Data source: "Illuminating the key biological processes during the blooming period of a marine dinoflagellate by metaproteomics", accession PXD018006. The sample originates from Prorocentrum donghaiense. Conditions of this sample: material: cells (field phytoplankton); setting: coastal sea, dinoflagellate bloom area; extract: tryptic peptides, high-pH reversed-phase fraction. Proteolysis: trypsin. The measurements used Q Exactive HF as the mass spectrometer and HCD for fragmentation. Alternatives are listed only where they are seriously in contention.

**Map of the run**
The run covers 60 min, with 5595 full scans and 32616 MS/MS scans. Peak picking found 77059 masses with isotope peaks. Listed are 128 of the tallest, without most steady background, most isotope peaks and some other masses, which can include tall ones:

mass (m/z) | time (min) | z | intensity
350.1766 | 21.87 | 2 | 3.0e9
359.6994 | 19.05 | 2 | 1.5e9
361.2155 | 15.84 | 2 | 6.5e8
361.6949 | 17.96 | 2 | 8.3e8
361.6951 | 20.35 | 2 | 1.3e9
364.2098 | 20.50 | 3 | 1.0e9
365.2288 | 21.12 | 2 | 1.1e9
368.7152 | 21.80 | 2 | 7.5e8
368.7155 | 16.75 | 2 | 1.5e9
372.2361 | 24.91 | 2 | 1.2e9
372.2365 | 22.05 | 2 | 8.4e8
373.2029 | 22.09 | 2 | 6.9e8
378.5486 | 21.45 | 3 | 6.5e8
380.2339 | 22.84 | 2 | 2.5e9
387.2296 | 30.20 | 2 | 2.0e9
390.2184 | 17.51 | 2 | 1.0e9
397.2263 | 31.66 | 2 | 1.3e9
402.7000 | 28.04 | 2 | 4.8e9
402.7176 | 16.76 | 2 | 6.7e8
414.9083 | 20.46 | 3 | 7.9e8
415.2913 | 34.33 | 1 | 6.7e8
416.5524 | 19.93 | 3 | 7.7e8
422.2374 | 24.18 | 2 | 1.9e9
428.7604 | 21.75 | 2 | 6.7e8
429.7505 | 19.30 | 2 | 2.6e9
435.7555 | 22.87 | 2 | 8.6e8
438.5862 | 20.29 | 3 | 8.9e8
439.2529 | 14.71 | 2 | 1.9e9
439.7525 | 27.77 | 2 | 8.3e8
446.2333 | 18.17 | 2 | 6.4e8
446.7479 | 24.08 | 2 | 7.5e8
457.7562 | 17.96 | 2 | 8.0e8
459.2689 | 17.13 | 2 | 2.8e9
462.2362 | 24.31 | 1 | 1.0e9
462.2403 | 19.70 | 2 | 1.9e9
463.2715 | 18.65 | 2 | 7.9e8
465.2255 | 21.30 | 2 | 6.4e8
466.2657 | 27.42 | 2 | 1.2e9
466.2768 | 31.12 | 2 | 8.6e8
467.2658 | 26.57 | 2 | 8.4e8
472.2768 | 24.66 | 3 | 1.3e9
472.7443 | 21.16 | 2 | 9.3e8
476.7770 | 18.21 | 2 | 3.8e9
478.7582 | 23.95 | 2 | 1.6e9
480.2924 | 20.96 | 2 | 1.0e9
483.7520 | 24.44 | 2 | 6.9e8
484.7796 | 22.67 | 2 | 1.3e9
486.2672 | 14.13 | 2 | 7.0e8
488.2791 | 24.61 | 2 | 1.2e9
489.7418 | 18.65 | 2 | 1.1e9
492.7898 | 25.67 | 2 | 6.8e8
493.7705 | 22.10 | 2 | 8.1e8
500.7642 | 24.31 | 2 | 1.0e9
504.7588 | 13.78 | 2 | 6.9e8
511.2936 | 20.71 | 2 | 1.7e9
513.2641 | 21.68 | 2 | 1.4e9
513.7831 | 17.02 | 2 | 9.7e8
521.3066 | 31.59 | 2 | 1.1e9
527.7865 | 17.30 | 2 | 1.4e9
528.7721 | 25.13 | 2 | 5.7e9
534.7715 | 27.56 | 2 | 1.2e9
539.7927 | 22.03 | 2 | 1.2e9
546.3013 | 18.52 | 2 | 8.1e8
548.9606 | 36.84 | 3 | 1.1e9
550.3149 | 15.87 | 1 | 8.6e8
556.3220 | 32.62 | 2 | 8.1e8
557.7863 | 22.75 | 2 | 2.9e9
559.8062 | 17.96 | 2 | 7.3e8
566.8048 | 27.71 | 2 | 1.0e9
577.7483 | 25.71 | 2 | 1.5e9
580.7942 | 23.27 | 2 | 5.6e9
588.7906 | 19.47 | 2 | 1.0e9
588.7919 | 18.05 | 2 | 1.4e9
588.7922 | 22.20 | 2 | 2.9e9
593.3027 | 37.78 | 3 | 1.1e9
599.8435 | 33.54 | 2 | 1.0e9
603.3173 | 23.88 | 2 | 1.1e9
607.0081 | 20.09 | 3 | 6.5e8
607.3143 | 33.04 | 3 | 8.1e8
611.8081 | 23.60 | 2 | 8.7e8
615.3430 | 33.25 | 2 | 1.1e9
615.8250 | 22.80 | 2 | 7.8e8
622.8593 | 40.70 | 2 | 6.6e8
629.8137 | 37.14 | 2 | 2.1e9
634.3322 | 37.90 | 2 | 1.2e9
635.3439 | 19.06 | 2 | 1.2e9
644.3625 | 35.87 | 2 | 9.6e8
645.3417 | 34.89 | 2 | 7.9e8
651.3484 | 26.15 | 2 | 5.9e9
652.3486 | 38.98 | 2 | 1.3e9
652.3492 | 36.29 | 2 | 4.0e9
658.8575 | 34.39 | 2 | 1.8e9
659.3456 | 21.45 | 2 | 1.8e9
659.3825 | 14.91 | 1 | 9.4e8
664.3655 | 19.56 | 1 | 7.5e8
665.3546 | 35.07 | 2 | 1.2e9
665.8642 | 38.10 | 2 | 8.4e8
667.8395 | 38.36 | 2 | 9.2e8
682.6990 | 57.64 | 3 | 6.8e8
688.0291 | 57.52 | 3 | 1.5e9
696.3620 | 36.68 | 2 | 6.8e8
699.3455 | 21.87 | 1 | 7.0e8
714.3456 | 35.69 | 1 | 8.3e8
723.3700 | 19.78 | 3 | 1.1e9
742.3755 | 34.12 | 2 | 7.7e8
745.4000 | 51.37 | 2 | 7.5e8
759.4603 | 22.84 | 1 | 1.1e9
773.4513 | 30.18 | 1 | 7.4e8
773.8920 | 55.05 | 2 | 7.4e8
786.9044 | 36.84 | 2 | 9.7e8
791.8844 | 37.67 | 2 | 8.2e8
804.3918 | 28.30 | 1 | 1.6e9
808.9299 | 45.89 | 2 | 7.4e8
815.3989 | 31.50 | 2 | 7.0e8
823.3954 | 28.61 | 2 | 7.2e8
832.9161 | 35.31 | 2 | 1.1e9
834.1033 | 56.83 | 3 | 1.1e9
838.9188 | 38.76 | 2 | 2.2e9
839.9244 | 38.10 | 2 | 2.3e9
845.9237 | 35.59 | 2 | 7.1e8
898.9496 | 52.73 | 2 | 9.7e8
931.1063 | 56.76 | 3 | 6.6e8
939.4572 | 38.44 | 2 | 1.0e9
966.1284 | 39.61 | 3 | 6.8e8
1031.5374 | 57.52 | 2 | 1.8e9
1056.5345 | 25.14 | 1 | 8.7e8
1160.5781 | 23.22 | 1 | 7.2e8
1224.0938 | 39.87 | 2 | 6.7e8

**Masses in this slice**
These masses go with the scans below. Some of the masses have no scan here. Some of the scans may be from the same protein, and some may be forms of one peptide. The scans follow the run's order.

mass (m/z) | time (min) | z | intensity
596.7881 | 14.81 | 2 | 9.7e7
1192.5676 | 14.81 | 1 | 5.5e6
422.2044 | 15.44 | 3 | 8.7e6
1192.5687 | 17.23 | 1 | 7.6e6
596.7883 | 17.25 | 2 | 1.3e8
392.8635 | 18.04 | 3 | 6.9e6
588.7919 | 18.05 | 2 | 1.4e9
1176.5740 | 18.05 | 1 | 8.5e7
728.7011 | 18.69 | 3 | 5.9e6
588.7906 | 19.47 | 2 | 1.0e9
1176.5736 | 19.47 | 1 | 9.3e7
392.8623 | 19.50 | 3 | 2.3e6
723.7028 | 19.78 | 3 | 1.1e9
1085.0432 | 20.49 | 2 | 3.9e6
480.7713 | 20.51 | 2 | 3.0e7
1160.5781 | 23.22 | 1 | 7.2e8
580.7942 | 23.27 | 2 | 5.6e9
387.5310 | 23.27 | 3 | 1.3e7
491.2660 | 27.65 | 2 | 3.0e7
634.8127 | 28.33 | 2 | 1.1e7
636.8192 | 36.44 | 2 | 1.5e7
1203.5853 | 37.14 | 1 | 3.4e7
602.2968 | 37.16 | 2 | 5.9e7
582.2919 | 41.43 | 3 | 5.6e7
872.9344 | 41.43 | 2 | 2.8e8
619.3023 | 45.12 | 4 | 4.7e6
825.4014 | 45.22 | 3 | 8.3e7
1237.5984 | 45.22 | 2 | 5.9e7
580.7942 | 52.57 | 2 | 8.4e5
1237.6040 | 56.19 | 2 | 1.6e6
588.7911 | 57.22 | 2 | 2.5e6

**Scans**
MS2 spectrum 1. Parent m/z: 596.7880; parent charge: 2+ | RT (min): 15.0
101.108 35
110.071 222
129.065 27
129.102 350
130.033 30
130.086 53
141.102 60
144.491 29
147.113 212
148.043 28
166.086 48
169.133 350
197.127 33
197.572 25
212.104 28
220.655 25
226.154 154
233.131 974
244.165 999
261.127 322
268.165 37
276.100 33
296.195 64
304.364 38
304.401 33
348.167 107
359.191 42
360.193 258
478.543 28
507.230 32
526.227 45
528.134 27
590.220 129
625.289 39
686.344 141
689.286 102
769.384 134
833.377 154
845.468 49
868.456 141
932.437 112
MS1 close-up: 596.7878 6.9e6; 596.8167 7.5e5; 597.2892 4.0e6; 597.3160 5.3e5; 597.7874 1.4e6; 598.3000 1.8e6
Fragment matches: 147.113 y1 | 244.165 y2 | 359.191 y3 | 686.344 y7 | 833.377 y8 | 932.437 y9 | 261.127 b2 | 360.193 b3 | 507.230 b4 | 129.102 y1-18 | 130.086 y1-17 | 226.154 y2-18 | 769.384 y8-64 | 197.127 b2-64 | 296.195 b3-64 | 233.131 a2 | 129.065 internal GA | 276.100 internal M[Oxidation]GA | 101.108 Imm-K
Hits:
#1 M[Oxidation]IVM[Oxidation]GAQADPK: almost certain
Source protein: Peridinin-chlorophyll a-binding protein (PCP, A0A2U8YM09, Prorocentrum donghaiense)

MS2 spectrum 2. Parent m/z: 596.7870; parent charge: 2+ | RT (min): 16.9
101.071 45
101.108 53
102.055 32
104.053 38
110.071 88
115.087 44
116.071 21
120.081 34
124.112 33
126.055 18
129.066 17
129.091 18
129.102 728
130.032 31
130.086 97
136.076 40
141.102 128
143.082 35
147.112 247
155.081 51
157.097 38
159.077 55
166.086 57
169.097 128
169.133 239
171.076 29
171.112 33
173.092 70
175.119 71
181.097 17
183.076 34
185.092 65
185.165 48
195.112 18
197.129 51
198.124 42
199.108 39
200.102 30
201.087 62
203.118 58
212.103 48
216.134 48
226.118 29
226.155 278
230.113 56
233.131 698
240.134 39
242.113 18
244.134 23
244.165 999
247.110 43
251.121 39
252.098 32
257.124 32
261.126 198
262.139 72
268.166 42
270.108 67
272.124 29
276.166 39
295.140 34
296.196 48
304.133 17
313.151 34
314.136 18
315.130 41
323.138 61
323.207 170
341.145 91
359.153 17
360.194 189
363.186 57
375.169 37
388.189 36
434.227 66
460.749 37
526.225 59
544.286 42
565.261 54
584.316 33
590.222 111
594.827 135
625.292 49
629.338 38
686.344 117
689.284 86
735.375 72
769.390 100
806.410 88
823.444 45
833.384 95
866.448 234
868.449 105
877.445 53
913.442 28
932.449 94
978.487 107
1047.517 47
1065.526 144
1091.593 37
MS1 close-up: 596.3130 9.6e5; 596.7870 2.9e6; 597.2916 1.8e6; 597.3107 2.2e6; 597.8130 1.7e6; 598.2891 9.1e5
The same precursor as scan 1, but 2 min later. Recurring here: that scan's b2, b3, y1, y2, y7, y8 and y9.
Fragment matches: 147.112 y1 | 244.165 y2 | 686.344 y7 | 833.384 y8 | 932.449 y9 | 261.126 b2 | 360.194 b3 | 129.102 y1-18 | 130.086 y1-17 | 226.155 y2-18 | 868.449 y9-64 | 197.129 b2-64 | 296.196 b3-64 | 233.131 a2 | 257.124 internal GAQ | 304.133 internal VM[Oxidation]G | 315.130 internal QAD | 375.169 internal VM[Oxidation]GA | 101.071 Imm-Q | 101.108 Imm-K | 104.053 Imm-M
Hits:
#1 M[Oxidation]IVM[Oxidation]GAQADPK: almost certain
Source protein: Peridinin-chlorophyll a-binding protein (PCP, A0A2U8YM09, Prorocentrum donghaiense)

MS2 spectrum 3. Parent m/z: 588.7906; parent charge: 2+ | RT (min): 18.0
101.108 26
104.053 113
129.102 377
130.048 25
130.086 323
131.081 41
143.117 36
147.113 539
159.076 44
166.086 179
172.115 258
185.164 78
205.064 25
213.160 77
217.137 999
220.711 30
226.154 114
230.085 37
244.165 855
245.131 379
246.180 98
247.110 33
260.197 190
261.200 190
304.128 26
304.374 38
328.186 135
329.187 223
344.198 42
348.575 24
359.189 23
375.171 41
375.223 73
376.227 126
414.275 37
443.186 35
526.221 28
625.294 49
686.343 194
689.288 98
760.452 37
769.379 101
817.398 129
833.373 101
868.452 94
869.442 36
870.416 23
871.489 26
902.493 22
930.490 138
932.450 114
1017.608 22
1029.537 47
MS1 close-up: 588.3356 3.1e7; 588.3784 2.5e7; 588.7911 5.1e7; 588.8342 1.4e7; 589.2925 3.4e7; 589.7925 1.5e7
Relative to scan 2, the neutral mass is about 15.99 Da lighter. The peaks in common include scan 2's y1, y2, y7, y8 and y9. Moved by the same mass: scan 2's b2 to 245.131, b3 to 344.198.
Fragment matches: 147.113 y1 | 244.165 y2 | 359.189 y3 | 686.343 y7 | 833.373 y8 | 932.450 y9 | 245.131 b2 | 344.198 b3 | 129.102 y1-18 | 130.086 y1-17 | 226.154 y2-18 | 769.379 y8-64 | 868.452 y9-64 | 217.137 a2 | 185.164 internal IV-28 | 205.064 internal M[Oxidation]G | 213.160 internal IV | 247.110 internal VM[Oxidation] | 304.128 internal VM[Oxidation]G | 375.171 internal VM[Oxidation]GA | 101.108 Imm-K | 104.053 Imm-M
Hits:
#1 MIVM[Oxidation]GAQADPK: almost certain
Source protein: Peridinin-chlorophyll a-binding protein (PCP, A0A2U8YM09, Prorocentrum donghaiense)

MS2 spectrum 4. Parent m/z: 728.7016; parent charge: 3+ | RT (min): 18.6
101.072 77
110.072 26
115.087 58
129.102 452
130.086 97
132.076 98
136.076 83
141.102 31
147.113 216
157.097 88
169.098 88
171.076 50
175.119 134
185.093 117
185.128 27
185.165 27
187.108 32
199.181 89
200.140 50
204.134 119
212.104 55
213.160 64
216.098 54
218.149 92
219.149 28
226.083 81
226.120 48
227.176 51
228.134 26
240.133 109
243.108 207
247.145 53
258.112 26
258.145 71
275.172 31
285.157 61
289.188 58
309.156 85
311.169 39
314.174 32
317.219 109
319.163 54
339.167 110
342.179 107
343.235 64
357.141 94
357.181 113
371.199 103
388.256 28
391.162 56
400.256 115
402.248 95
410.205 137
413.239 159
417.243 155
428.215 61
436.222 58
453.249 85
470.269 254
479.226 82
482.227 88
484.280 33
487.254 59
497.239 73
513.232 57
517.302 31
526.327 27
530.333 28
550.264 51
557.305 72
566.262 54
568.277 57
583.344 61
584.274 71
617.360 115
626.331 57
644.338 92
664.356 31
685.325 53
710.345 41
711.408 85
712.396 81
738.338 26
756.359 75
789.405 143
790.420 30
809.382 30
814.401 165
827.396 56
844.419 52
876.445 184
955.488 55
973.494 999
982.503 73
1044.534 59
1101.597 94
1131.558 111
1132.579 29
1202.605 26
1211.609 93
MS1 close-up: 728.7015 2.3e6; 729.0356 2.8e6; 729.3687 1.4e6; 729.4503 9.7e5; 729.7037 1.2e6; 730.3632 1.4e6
Fragment matches: 147.113 y1 | 218.149 y2 | 289.188 y3 | 417.243 y5 | 530.333 y6 | 617.360 y7 | 789.405 y9 | 876.445 y10 | 973.494 y11 | 487.254 y11^2 | 1044.534 y12 | 1131.558 y13 | 1202.605 y14 | 371.199 b3 | 470.269 b4 | 557.305 b5 | 644.338 b6 | 814.401 b8 | 982.503 b10 | 1211.609 b13 | 129.102 y1-18 | 130.086 y1-17 | 200.140 y2-18 | 955.488 y11-18 | 226.120 b2-17 | 453.249 b4-17 | 626.331 b6-18 | 240.133 internal PAA | 258.145 internal SIG | 339.167 internal P[Oxidation]GPA | 342.179 internal NQV | 357.141 internal PSGD | 410.205 internal P[Oxidation]GPAA | 497.239 internal P[Oxidation]GPAAS | 101.072 Imm-Q
Hits:
#1 KNQVSSP[Oxidation]GPAASAPSGDSIGAAAK: more likely than not
Source protein: Peridinin-chlorophyll a-binding protein (PCP, A0A2U8YM09, Prorocentrum donghaiense), if the peptide is right

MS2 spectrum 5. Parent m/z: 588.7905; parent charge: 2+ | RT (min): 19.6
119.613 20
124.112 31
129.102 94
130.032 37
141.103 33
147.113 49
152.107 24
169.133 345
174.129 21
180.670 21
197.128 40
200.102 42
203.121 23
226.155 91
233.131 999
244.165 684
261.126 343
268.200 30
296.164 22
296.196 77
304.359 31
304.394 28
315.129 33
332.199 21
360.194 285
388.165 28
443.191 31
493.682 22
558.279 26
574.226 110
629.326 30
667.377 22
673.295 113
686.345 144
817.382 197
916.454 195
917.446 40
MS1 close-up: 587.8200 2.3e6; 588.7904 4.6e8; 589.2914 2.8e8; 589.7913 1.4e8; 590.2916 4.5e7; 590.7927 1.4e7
The same precursor as scan 3, but 2 min later. A modification may sit on another residue here, which would move the fragments between the two sites. Recurring here: that scan's y1, y2 and y7.
Fragment matches: 147.113 y1 | 244.165 y2 | 629.326 y6 | 686.345 y7 | 817.382 y8 | 916.454 y9 | 261.126 b2 | 360.194 b3 | 129.102 y1-18 | 226.155 y2-18 | 197.128 b2-64 | 296.196 b3-64 | 233.131 a2 | 332.199 a3 | 200.102 internal AQ | 315.129 internal QAD | 388.165 internal MGAQ
Hits:
#1 M[Oxidation]IVMGAQADPK: almost certain
Source protein: Peridinin-chlorophyll a-binding protein (PCP, A0A2U8YM09, Prorocentrum donghaiense)

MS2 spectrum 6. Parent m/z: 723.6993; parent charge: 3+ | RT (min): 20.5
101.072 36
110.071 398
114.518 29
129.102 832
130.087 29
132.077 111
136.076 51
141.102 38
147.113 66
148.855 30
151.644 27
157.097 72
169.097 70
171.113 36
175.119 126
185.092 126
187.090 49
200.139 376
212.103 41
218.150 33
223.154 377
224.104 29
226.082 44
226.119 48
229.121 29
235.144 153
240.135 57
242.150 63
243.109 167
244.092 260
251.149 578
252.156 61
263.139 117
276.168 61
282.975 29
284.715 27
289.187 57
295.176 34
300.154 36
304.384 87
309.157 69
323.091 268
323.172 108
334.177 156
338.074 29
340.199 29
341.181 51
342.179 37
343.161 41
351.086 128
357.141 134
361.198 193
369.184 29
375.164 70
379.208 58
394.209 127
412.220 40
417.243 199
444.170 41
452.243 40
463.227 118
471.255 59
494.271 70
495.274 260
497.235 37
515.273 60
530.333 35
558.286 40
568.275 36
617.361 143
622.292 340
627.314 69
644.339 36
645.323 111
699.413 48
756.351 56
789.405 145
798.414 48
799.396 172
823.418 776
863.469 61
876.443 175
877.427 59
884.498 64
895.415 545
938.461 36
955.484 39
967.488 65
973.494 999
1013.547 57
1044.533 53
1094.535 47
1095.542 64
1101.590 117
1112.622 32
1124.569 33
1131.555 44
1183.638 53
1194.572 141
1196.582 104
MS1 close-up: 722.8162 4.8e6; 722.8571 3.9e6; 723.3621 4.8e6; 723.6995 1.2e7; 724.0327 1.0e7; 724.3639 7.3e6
Fragment matches: 147.113 y1 | 218.150 y2 | 289.187 y3 | 417.243 y5 | 530.333 y6 | 617.361 y7 | 789.405 y9 | 876.443 y10 | 973.494 y11 | 1044.533 y12 | 1131.555 y13 | 471.255 b4 | 558.286 b5 | 645.323 b6 | 799.396 b8 | 967.488 b10 | 1196.582 b13 | 129.102 y1-18 | 130.087 y1-17 | 200.139 y2-18 | 955.484 y11-18 | 226.119 b2-17 | 627.314 b6-18 | 240.135 internal PAA | 242.150 internal IGA | 323.172 internal PGPA | 343.161 internal NQ[Deamidated]V | 357.141 internal PSGD | 394.209 internal PGPAA | 444.170 internal PSGDS
Hits:
#1 KNQ[Deamidated]VSSPGPAASAPSGDSIGAAAK: about even
#2 KN[Deamidated]QVSSPGPAASAPSGDSIGAAAK: about even
Too few site-determining ions to place the modification firmly.
Source protein: Peridinin-chlorophyll a-binding protein (PCP, A0A2U8YM09, Prorocentrum donghaiense)

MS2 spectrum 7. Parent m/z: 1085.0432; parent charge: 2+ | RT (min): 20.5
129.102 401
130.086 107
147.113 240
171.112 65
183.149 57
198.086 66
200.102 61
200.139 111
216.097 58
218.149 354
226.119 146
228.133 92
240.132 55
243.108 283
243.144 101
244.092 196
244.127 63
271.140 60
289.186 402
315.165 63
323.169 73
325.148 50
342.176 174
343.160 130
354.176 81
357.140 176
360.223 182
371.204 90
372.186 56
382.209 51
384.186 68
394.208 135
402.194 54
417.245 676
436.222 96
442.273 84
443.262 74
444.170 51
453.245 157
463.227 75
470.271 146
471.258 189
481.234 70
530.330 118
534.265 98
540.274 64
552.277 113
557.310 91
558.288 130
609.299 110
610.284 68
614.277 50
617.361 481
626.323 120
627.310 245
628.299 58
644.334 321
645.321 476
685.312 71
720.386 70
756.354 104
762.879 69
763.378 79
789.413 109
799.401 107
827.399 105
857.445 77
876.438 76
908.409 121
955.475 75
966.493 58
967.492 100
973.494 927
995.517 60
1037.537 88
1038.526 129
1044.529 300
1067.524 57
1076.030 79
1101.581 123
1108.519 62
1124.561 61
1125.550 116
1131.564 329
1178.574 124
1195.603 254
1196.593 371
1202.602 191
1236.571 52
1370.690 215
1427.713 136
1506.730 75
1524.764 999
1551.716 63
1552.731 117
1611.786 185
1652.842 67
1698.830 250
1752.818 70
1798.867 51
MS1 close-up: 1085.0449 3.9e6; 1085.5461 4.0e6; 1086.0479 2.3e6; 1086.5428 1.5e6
Fragment matches: 147.113 y1 | 218.149 y2 | 289.186 y3 | 360.223 y4 | 417.245 y5 | 530.330 y6 | 617.361 y7 | 789.413 y9 | 876.438 y10 | 973.494 y11 | 1044.529 y12 | 1131.564 y13 | 1202.602 y14 | 1370.690 y16 | 1427.713 y17 | 1524.764 y18 | 762.879 y18^2 | 1611.786 y19 | 1698.830 y20 | 244.127 b2 | 372.186 b3 | 471.258 b4 | 558.288 b5 | 645.321 b6 | 799.401 b8 | 967.492 b10 | 1038.526 b11 | 1125.550 b12 | 1196.593 b13 | 1552.731 b17 | 1752.818 b19 | 129.102 y1-18 | 130.086 y1-17 | 200.139 y2-18 | 955.475 y11-18 | 226.119 b2-18 | 354.176 b3-18 | 453.245 b4-18 | 540.274 b5-18 | 627.310 b6-18 | 628.299 b6-17 | 1108.519 b12-17 | 1178.574 b13-18 | 443.262 a4 | 1076.030 parent-18^2 | 171.112 internal IG | 200.102 internal GAA | 216.097 internal N[Deamidated]Q-28 | 228.133 internal QV | 240.132 internal PAA | 244.092 internal N[Deamidated]Q | 271.140 internal GAAA | 315.165 internal QVS | 323.169 internal PGPA | 343.160 internal N[Deamidated]QV | 357.140 internal PSGD | 394.208 internal PGPAA | 444.170 internal PSGDS | 763.378 y18^2 iso1
Hits:
#1 KN[Deamidated]QVSSPGPAASAPSGDSIGAAAK: about even
#2 KNQ[Deamidated]VSSPGPAASAPSGDSIGAAAK: about even
Too few site-determining ions to place the modification firmly.
Source protein: Peridinin-chlorophyll a-binding protein (PCP, A0A2U8YM09, Prorocentrum donghaiense)

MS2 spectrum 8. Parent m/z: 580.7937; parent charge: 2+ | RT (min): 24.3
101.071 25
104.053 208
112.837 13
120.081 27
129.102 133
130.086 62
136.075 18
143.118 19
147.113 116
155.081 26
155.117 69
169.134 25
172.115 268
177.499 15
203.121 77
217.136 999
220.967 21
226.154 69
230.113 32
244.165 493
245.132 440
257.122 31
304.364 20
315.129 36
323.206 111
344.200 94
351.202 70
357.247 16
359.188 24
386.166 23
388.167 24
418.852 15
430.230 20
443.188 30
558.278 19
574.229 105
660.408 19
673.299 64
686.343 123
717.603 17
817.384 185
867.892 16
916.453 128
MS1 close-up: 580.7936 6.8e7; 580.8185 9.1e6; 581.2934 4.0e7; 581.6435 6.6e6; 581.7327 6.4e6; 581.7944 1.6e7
Compared with scan 5, the neutral mass is about 15.99 Da lighter. Recurring here: that scan's y1, y2, y7, y8 and y9. Shifted by that mass: that scan's b2 to 245.132, b3 to 344.200.
Fragment matches: 147.113 y1 | 244.165 y2 | 359.188 y3 | 430.230 y4 | 558.278 y5 | 686.343 y7 | 817.384 y8 | 916.453 y9 | 245.132 b2 | 344.200 b3 | 129.102 y1-18 | 130.086 y1-17 | 226.154 y2-18 | 217.136 a2 | 257.122 internal GAQ | 315.129 internal QAD | 386.166 internal AQAD | 388.167 internal MGAQ | 101.071 Imm-Q | 104.053 Imm-M
Hits:
#1 MIVMGAQADPK: almost certain
Source protein: Peridinin-chlorophyll a-binding protein (PCP, A0A2U8YM09, Prorocentrum donghaiense)

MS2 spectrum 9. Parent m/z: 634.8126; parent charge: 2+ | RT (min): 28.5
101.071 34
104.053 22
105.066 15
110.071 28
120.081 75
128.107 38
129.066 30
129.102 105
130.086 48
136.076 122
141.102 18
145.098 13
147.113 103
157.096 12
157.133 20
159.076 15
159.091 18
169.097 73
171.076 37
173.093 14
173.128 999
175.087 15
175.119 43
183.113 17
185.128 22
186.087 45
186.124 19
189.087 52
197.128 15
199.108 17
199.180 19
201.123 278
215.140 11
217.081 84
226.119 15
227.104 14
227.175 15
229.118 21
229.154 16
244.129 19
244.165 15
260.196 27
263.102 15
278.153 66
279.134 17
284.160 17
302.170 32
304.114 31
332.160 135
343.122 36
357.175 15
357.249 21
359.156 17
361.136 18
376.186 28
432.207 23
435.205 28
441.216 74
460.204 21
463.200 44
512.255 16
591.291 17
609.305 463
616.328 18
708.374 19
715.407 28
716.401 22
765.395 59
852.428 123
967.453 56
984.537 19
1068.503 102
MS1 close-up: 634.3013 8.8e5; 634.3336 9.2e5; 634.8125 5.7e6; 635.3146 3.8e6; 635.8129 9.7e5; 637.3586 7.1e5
Fragment matches: 147.113 y1 | 278.153 y2 | 441.216 y3 | 512.255 y4 | 609.305 y5 | 708.374 y6 | 765.395 y7 | 852.428 y8 | 967.453 y9 | 1068.503 y10 | 591.291 y11^2 | 201.123 b2 | 302.170 b3 | 129.102 y1-18 | 130.086 y1-17 | 183.113 b2-18 | 284.160 b3-18 | 173.128 a2 | 141.102 internal PA-28 | 157.096 internal GV | 169.097 internal PA | 189.087 internal TD-28 | 197.128 internal VP | 215.140 internal IT | 217.081 internal TD | 226.119 internal SGV-18 | 244.129 internal SGV | 304.114 internal TDS | 332.160 internal PAY | 359.156 internal DSGV | 361.136 internal TDSG | 463.200 internal PAYM | 104.053 Imm-M | 136.076 Imm-Y
Hits:
#1 SITDSGVPAYMK: almost certain
Source protein: Peridinin-chlorophyll a-binding protein (PCP, A0A2U8YM09, Prorocentrum donghaiense)

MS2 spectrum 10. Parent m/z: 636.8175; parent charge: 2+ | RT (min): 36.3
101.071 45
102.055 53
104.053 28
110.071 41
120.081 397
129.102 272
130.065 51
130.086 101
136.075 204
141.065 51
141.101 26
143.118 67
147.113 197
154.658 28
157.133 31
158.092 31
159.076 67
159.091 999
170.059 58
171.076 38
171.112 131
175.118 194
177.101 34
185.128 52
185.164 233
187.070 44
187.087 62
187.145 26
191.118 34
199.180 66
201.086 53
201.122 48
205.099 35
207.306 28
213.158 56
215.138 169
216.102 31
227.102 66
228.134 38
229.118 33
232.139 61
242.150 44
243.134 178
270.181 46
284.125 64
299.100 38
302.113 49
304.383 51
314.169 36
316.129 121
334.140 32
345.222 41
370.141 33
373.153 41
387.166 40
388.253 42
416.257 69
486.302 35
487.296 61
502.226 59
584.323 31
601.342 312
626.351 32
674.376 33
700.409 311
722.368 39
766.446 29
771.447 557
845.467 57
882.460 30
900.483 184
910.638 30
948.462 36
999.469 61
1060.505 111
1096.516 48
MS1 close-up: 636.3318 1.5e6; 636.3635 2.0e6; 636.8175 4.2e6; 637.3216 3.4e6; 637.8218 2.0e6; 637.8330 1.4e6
Fragment matches: 175.118 y1 | 232.139 y2 | 345.222 y3 | 416.257 y4 | 487.296 y5 | 601.342 y6 | 700.409 y7 | 771.447 y8 | 900.483 y9 | 187.070 b2 | 373.153 b3 | 158.092 y1-17 | 584.323 y6-17 | 159.076 a2 | 143.118 internal AV-28 | 157.133 internal AL-28 | 171.112 internal AV | 185.128 internal AL | 201.086 internal EA | 242.150 internal ALG | 302.113 internal DW | 316.129 internal WE | 387.166 internal WEA | 102.055 Imm-E | 159.091 Imm-W
Hits:
#1 ADWEAVNAALGR: almost certain
Source protein: Peridinin-chlorophyll a-binding protein (PCP, A0A2U8YM09, Prorocentrum donghaiense)

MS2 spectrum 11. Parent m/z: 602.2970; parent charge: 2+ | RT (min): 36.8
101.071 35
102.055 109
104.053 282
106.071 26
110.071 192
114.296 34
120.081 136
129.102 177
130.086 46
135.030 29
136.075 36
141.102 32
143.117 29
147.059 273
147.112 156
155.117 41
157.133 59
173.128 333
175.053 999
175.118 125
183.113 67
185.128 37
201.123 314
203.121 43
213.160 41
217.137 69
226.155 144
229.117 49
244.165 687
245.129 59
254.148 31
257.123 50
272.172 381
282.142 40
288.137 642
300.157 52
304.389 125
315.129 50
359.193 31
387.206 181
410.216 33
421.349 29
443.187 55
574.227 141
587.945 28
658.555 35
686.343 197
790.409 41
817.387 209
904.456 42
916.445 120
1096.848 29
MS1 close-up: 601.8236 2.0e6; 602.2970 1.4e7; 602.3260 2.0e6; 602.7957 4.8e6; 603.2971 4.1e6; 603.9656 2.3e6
Compared with scan 8, this peptide measures about 43.01 Da heavier. Recurring here: scan 8's y1, y2, y3, y7, y8 and y9. Moved by the same mass: that scan's b2 to 288.137, b3 to 387.206.
Fragment matches: 147.112 y1 | 244.165 y2 | 359.193 y3 | 686.343 y7 | 817.387 y8 | 916.445 y9 | 175.053 b1 | 288.137 b2 | 387.206 b3 | 129.102 y1-18 | 130.086 y1-17 | 226.155 y2-18 | 147.059 a1 | 213.160 internal IV | 257.123 internal GAQ | 315.129 internal QAD | 101.071 Imm-Q | 104.053 Imm-M
Hits:
#1 [Carbamyl]-MIVMGAQADPK: highly likely
Source protein: Peridinin-chlorophyll a-binding protein (PCP, A0A2U8YM09, Prorocentrum donghaiense)

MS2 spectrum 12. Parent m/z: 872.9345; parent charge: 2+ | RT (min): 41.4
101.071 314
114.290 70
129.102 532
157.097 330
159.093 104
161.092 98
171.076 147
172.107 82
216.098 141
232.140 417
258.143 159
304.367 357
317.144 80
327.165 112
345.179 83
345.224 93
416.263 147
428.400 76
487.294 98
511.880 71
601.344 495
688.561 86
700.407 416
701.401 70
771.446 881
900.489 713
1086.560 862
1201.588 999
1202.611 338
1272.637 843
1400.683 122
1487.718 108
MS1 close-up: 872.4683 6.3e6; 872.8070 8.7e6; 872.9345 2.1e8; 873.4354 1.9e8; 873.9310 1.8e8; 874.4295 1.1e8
Against scan 10, this peptide measures about 472.23 Da heavier. The peaks in common include scan 10's y2, y3, y4, y5, y6, y7, y8 and y9.
Fragment matches: 232.140 y2 | 345.224 y3 | 416.263 y4 | 487.294 y5 | 601.344 y6 | 700.407 y7 | 771.446 y8 | 900.489 y9 | 1086.560 y10 | 1201.588 y11 | 1272.637 y12 | 1400.683 y13 | 1487.718 y14 | 157.097 b2 | 258.143 b3 | 345.179 b4 | 327.165 b4-18 | 129.102 a2 | 216.098 internal SQ | 317.144 internal TSQ | 101.071 Imm-Q | 159.093 Imm-W
Hits:
#1 GVTSQADWEAVNAALGR: almost certain
Source protein: Peridinin-chlorophyll a-binding protein (PCP, A0A2U8YM09, Prorocentrum donghaiense)

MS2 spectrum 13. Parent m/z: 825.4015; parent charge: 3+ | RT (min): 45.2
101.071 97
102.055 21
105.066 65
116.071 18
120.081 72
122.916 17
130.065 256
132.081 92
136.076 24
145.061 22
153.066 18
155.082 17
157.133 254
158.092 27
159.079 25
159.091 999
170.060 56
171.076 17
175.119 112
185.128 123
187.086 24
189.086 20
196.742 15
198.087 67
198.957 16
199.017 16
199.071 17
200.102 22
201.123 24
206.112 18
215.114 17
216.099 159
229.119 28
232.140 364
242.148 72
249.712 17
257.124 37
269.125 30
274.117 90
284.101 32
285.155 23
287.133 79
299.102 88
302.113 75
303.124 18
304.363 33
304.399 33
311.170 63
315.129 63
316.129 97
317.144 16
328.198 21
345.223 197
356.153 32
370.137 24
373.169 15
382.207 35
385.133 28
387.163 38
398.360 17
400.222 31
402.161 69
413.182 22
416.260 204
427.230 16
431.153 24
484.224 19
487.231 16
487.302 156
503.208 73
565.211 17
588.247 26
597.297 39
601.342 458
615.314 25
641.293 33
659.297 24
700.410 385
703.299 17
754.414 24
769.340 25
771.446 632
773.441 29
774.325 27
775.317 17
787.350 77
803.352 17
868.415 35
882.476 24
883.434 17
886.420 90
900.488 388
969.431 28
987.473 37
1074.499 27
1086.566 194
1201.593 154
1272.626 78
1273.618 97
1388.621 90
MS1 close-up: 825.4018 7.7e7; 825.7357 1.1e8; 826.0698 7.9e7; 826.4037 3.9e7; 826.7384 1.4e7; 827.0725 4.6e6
Compared with scan 12, this peptide measures about 729.33 Da heavier. Recurring here: scan 12's y5, y6, y7, y8, y9, y10, y11 and y12. Moved by the same mass: that scan's b2 to 886.420 (b11 here), b3 to 987.473 (b12 here), b4 to 1074.499 (b13 here).
Fragment matches: 175.119 y1 | 232.140 y2 | 345.223 y3 | 416.260 y4 | 487.302 y5 | 601.342 y6 | 700.410 y7 | 771.446 y8 | 900.488 y9 | 1086.566 y10 | 1201.593 y11 | 1272.626 y12 | 185.128 b2 | 242.148 b3 | 400.222 b5 | 615.314 b8 | 787.350 b10 | 886.420 b11 | 987.473 b12 | 1074.499 b13 | 1273.618 b15 | 1388.621 b16 | 158.092 y1-17 | 215.114 y2-17 | 328.198 y3-17 | 754.414 y8-17 | 882.476 y9-18 | 311.170 b4-18 | 382.207 b5-18 | 597.297 b8-18 | 769.340 b10-18 | 868.415 b11-18 | 157.133 a2 | 145.061 internal GS | 171.076 internal TS-18 | 189.086 internal TS | 198.087 internal SQ-18 | 200.102 internal QA | 201.123 internal VT | 216.099 internal SQ | 257.124 internal NAA | 269.125 internal SQA-18 | 274.117 internal DW-28 | 285.155 internal AVN | 287.133 internal SQA | 302.113 internal DW | 315.129 internal QAD | 316.129 internal WE | 317.144 internal TSQ | 373.169 internal N[Deamidated]GVT | 387.163 internal WEA | 402.161 internal SQAD | 431.153 internal DWE | 101.071 Imm-Q | 102.055 Imm-E | 159.091 Imm-W
Hits:
#1 AIGSASGAN[Deamidated]GVTSQADWEAVNAALGR: almost certain
Source protein: Peridinin-chlorophyll a-binding protein (PCP, A0A2U8YM09, Prorocentrum donghaiense)

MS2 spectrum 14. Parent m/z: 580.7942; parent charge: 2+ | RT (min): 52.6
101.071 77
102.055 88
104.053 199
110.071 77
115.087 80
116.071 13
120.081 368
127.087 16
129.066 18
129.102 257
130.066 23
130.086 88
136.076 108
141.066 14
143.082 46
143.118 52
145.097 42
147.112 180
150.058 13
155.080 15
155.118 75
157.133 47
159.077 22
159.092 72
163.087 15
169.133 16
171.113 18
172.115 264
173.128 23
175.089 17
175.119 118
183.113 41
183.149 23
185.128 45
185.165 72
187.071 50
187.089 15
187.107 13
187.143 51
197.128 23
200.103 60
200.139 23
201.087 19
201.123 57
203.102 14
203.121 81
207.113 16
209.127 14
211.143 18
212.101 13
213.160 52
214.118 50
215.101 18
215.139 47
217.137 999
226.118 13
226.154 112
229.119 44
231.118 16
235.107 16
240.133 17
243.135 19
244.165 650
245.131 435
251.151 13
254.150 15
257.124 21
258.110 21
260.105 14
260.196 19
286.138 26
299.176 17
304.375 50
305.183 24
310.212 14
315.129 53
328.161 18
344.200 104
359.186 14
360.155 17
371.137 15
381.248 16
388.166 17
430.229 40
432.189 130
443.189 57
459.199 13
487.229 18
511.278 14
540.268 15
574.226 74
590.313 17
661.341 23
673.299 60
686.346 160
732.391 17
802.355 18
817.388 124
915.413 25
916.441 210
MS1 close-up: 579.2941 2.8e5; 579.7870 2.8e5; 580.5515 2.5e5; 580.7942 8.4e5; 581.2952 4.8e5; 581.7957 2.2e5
Same precursor as scan 8, but 28 min later. Shared peaks include that scan's b2, b3, y1, y2, y4, y7 and y8.
Fragment matches: 147.112 y1 | 244.165 y2 | 430.229 y4 | 686.346 y7 | 817.388 y8 | 245.131 b2 | 344.200 b3 | 129.102 y1-18 | 130.086 y1-17 | 226.154 y2-18 | 217.137 a2 | 129.066 internal GA | 159.077 internal AD-28 | 185.165 internal IV-28 | 187.071 internal AD | 200.103 internal AQ | 213.160 internal IV | 257.124 internal GAQ | 260.105 internal MGA | 315.129 internal QAD | 328.161 internal GAQA | 388.166 internal MGAQ | 101.071 Imm-Q | 104.053 Imm-M
Hits:
#1 MIVMGAQADPK: almost certain
Source protein: Peridinin-chlorophyll a-binding protein (PCP, A0A2U8YM09, Prorocentrum donghaiense)

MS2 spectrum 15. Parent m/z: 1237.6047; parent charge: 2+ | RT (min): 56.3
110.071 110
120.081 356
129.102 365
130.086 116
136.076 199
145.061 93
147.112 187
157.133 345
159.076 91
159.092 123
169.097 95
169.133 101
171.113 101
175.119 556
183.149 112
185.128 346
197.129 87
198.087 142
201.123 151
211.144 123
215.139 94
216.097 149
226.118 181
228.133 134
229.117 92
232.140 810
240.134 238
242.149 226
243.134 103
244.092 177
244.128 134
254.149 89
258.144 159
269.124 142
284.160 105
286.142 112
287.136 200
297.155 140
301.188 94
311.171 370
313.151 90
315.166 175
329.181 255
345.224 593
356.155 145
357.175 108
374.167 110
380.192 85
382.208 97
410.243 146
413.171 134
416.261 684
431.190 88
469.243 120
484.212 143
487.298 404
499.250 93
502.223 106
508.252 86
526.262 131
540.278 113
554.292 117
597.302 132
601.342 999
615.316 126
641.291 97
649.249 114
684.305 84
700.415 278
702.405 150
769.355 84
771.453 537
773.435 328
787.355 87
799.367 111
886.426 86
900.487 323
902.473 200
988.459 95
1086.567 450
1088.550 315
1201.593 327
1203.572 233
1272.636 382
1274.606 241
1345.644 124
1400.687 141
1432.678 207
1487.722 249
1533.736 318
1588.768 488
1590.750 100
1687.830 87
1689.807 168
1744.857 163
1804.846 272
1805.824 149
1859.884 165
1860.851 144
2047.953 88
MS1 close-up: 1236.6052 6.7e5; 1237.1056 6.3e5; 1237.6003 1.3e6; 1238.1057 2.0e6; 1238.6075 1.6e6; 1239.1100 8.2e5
Same neutral mass as scan 13, at another charge, but 11 min later. The peaks in common include that scan's y5, y6, y7, y8, y9, y10, y11 and y12.
Fragment matches: 175.119 y1 | 232.140 y2 | 345.224 y3 | 416.261 y4 | 487.298 y5 | 601.342 y6 | 700.415 y7 | 771.453 y8 | 900.487 y9 | 1086.567 y10 | 1201.593 y11 | 1272.636 y12 | 1400.687 y13 | 1487.722 y14 | 1588.768 y15 | 1687.830 y16 | 1744.857 y17 | 1859.884 y18 | 185.128 b2 | 242.149 b3 | 329.181 b4 | 787.355 b10 | 886.426 b11 | 311.171 b4-18 | 382.208 b5-18 | 469.243 b6-18 | 526.262 b7-18 | 597.302 b8-18 | 157.133 a2 | 301.188 a4 | 145.061 internal GS | 159.076 internal SA | 171.113 internal IG | 198.087 internal SQ-18 | 201.123 internal VT | 216.097 internal SQ | 240.134 internal IGS-18 | 244.092 internal GAN[Deamidated] | 258.144 internal IGS | 269.124 internal SQA-18 | 287.136 internal SQA | 159.092 Imm-W
Hits:
#1 AIGSASGAN[Deamidated]GVTSQADWEAVNAALGR: almost certain
Source protein: Peridinin-chlorophyll a-binding protein (PCP, A0A2U8YM09, Prorocentrum donghaiense)

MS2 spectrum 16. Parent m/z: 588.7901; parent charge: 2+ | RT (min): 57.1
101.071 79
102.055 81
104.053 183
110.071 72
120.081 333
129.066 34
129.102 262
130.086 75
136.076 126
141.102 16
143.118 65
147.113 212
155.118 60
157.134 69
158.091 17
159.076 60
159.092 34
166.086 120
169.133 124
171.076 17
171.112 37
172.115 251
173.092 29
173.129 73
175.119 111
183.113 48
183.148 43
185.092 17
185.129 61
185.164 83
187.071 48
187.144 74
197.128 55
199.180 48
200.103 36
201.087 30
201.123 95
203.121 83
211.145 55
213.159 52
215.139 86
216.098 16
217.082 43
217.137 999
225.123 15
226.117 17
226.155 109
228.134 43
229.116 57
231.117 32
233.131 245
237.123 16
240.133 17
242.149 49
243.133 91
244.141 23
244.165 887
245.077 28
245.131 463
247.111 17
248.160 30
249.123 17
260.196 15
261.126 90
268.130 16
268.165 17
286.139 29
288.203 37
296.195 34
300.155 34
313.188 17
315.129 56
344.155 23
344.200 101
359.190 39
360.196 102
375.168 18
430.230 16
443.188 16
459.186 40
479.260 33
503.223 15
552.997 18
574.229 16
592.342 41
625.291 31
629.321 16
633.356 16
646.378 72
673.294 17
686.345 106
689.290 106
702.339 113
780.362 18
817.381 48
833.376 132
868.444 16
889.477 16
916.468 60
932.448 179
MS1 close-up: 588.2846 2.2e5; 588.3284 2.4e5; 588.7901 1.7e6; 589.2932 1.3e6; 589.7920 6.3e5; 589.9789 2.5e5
The same precursor as scan 5, but 38 min later. A modification may sit on another residue here, which would move the fragments between the two sites. The peaks in common include scan 5's y1, y2, y6 and y7.
Fragment matches: 147.113 y1 | 244.165 y2 | 359.190 y3 | 430.230 y4 | 629.321 y6 | 686.345 y7 | 833.376 y8 | 932.448 y9 | 245.131 b2 | 344.200 b3 | 129.102 y1-18 | 130.086 y1-17 | 226.155 y2-18 | 868.444 y9-64 | 217.137 a2 | 129.066 internal GA | 159.076 internal AD-28 | 185.164 internal IV-28 | 187.071 internal AD | 200.103 internal AQ | 213.159 internal IV | 247.111 internal VM[Oxidation] | 315.129 internal QAD | 360.196 internal IVM[Oxidation] | 375.168 internal VM[Oxidation]GA | 101.071 Imm-Q | 104.053 Imm-M
Hits:
#1 MIVM[Oxidation]GAQADPK: almost certain
Source protein: Peridinin-chlorophyll a-binding protein (PCP, A0A2U8YM09, Prorocentrum donghaiense)

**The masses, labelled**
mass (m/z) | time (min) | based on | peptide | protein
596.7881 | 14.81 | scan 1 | M[Oxidation]IVM[Oxidation]GAQADPK | PCP
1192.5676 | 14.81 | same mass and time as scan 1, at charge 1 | M[Oxidation]IVM[Oxidation]GAQADPK | PCP
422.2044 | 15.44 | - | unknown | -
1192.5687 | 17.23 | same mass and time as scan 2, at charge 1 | M[Oxidation]IVM[Oxidation]GAQADPK | PCP
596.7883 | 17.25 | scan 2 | M[Oxidation]IVM[Oxidation]GAQADPK | PCP
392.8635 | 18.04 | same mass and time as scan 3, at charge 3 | MIVM[Oxidation]GAQADPK | PCP
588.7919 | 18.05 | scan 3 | MIVM[Oxidation]GAQADPK | PCP
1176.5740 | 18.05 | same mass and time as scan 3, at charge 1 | MIVM[Oxidation]GAQADPK | PCP
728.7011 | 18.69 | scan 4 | KNQVSSP[Oxidation]GPAASAPSGDSIGAAAK (uncertain) | PCP, if the peptide is right
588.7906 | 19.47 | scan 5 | M[Oxidation]IVMGAQADPK | PCP
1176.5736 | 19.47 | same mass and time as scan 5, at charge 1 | M[Oxidation]IVMGAQADPK | PCP
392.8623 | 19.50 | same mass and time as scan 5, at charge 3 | M[Oxidation]IVMGAQADPK | PCP
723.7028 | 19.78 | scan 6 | KNQ[Deamidated]VSSPGPAASAPSGDSIGAAAK (site uncertain) | PCP
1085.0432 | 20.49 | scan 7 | KN[Deamidated]QVSSPGPAASAPSGDSIGAAAK (site uncertain) | PCP
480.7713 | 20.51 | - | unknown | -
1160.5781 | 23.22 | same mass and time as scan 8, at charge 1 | MIVMGAQADPK | PCP
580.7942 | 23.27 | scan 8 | MIVMGAQADPK | PCP
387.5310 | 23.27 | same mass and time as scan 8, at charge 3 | MIVMGAQADPK | PCP
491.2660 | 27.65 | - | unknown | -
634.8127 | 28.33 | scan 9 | SITDSGVPAYMK | PCP
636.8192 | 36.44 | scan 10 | ADWEAVNAALGR | PCP
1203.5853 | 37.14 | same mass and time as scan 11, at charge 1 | [Carbamyl]-MIVMGAQADPK | PCP
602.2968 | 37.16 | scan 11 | [Carbamyl]-MIVMGAQADPK | PCP
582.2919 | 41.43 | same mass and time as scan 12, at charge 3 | GVTSQADWEAVNAALGR | PCP
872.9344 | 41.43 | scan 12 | GVTSQADWEAVNAALGR | PCP
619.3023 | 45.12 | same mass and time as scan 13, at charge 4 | AIGSASGAN[Deamidated]GVTSQADWEAVNAALGR | PCP
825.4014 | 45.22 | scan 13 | AIGSASGAN[Deamidated]GVTSQADWEAVNAALGR | PCP
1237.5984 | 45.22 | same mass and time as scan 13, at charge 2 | AIGSASGAN[Deamidated]GVTSQADWEAVNAALGR | PCP
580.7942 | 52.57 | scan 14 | MIVMGAQADPK | PCP
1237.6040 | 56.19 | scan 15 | AIGSASGAN[Deamidated]GVTSQADWEAVNAALGR | PCP
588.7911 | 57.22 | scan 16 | MIVM[Oxidation]GAQADPK | PCP

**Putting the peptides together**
- Scans 1, 2, 3, 5, 6, 7, 8, 9, 10, 11, 12, 13, 14, 15 and 16: 6 peptides of Peridinin-chlorophyll a-binding protein (PCP, A0A2U8YM09, Prorocentrum donghaiense). These scans cover residues 100-110, 122-147, 166-177 and 201-224 of its 365 residues. Scan 4 may belong here too.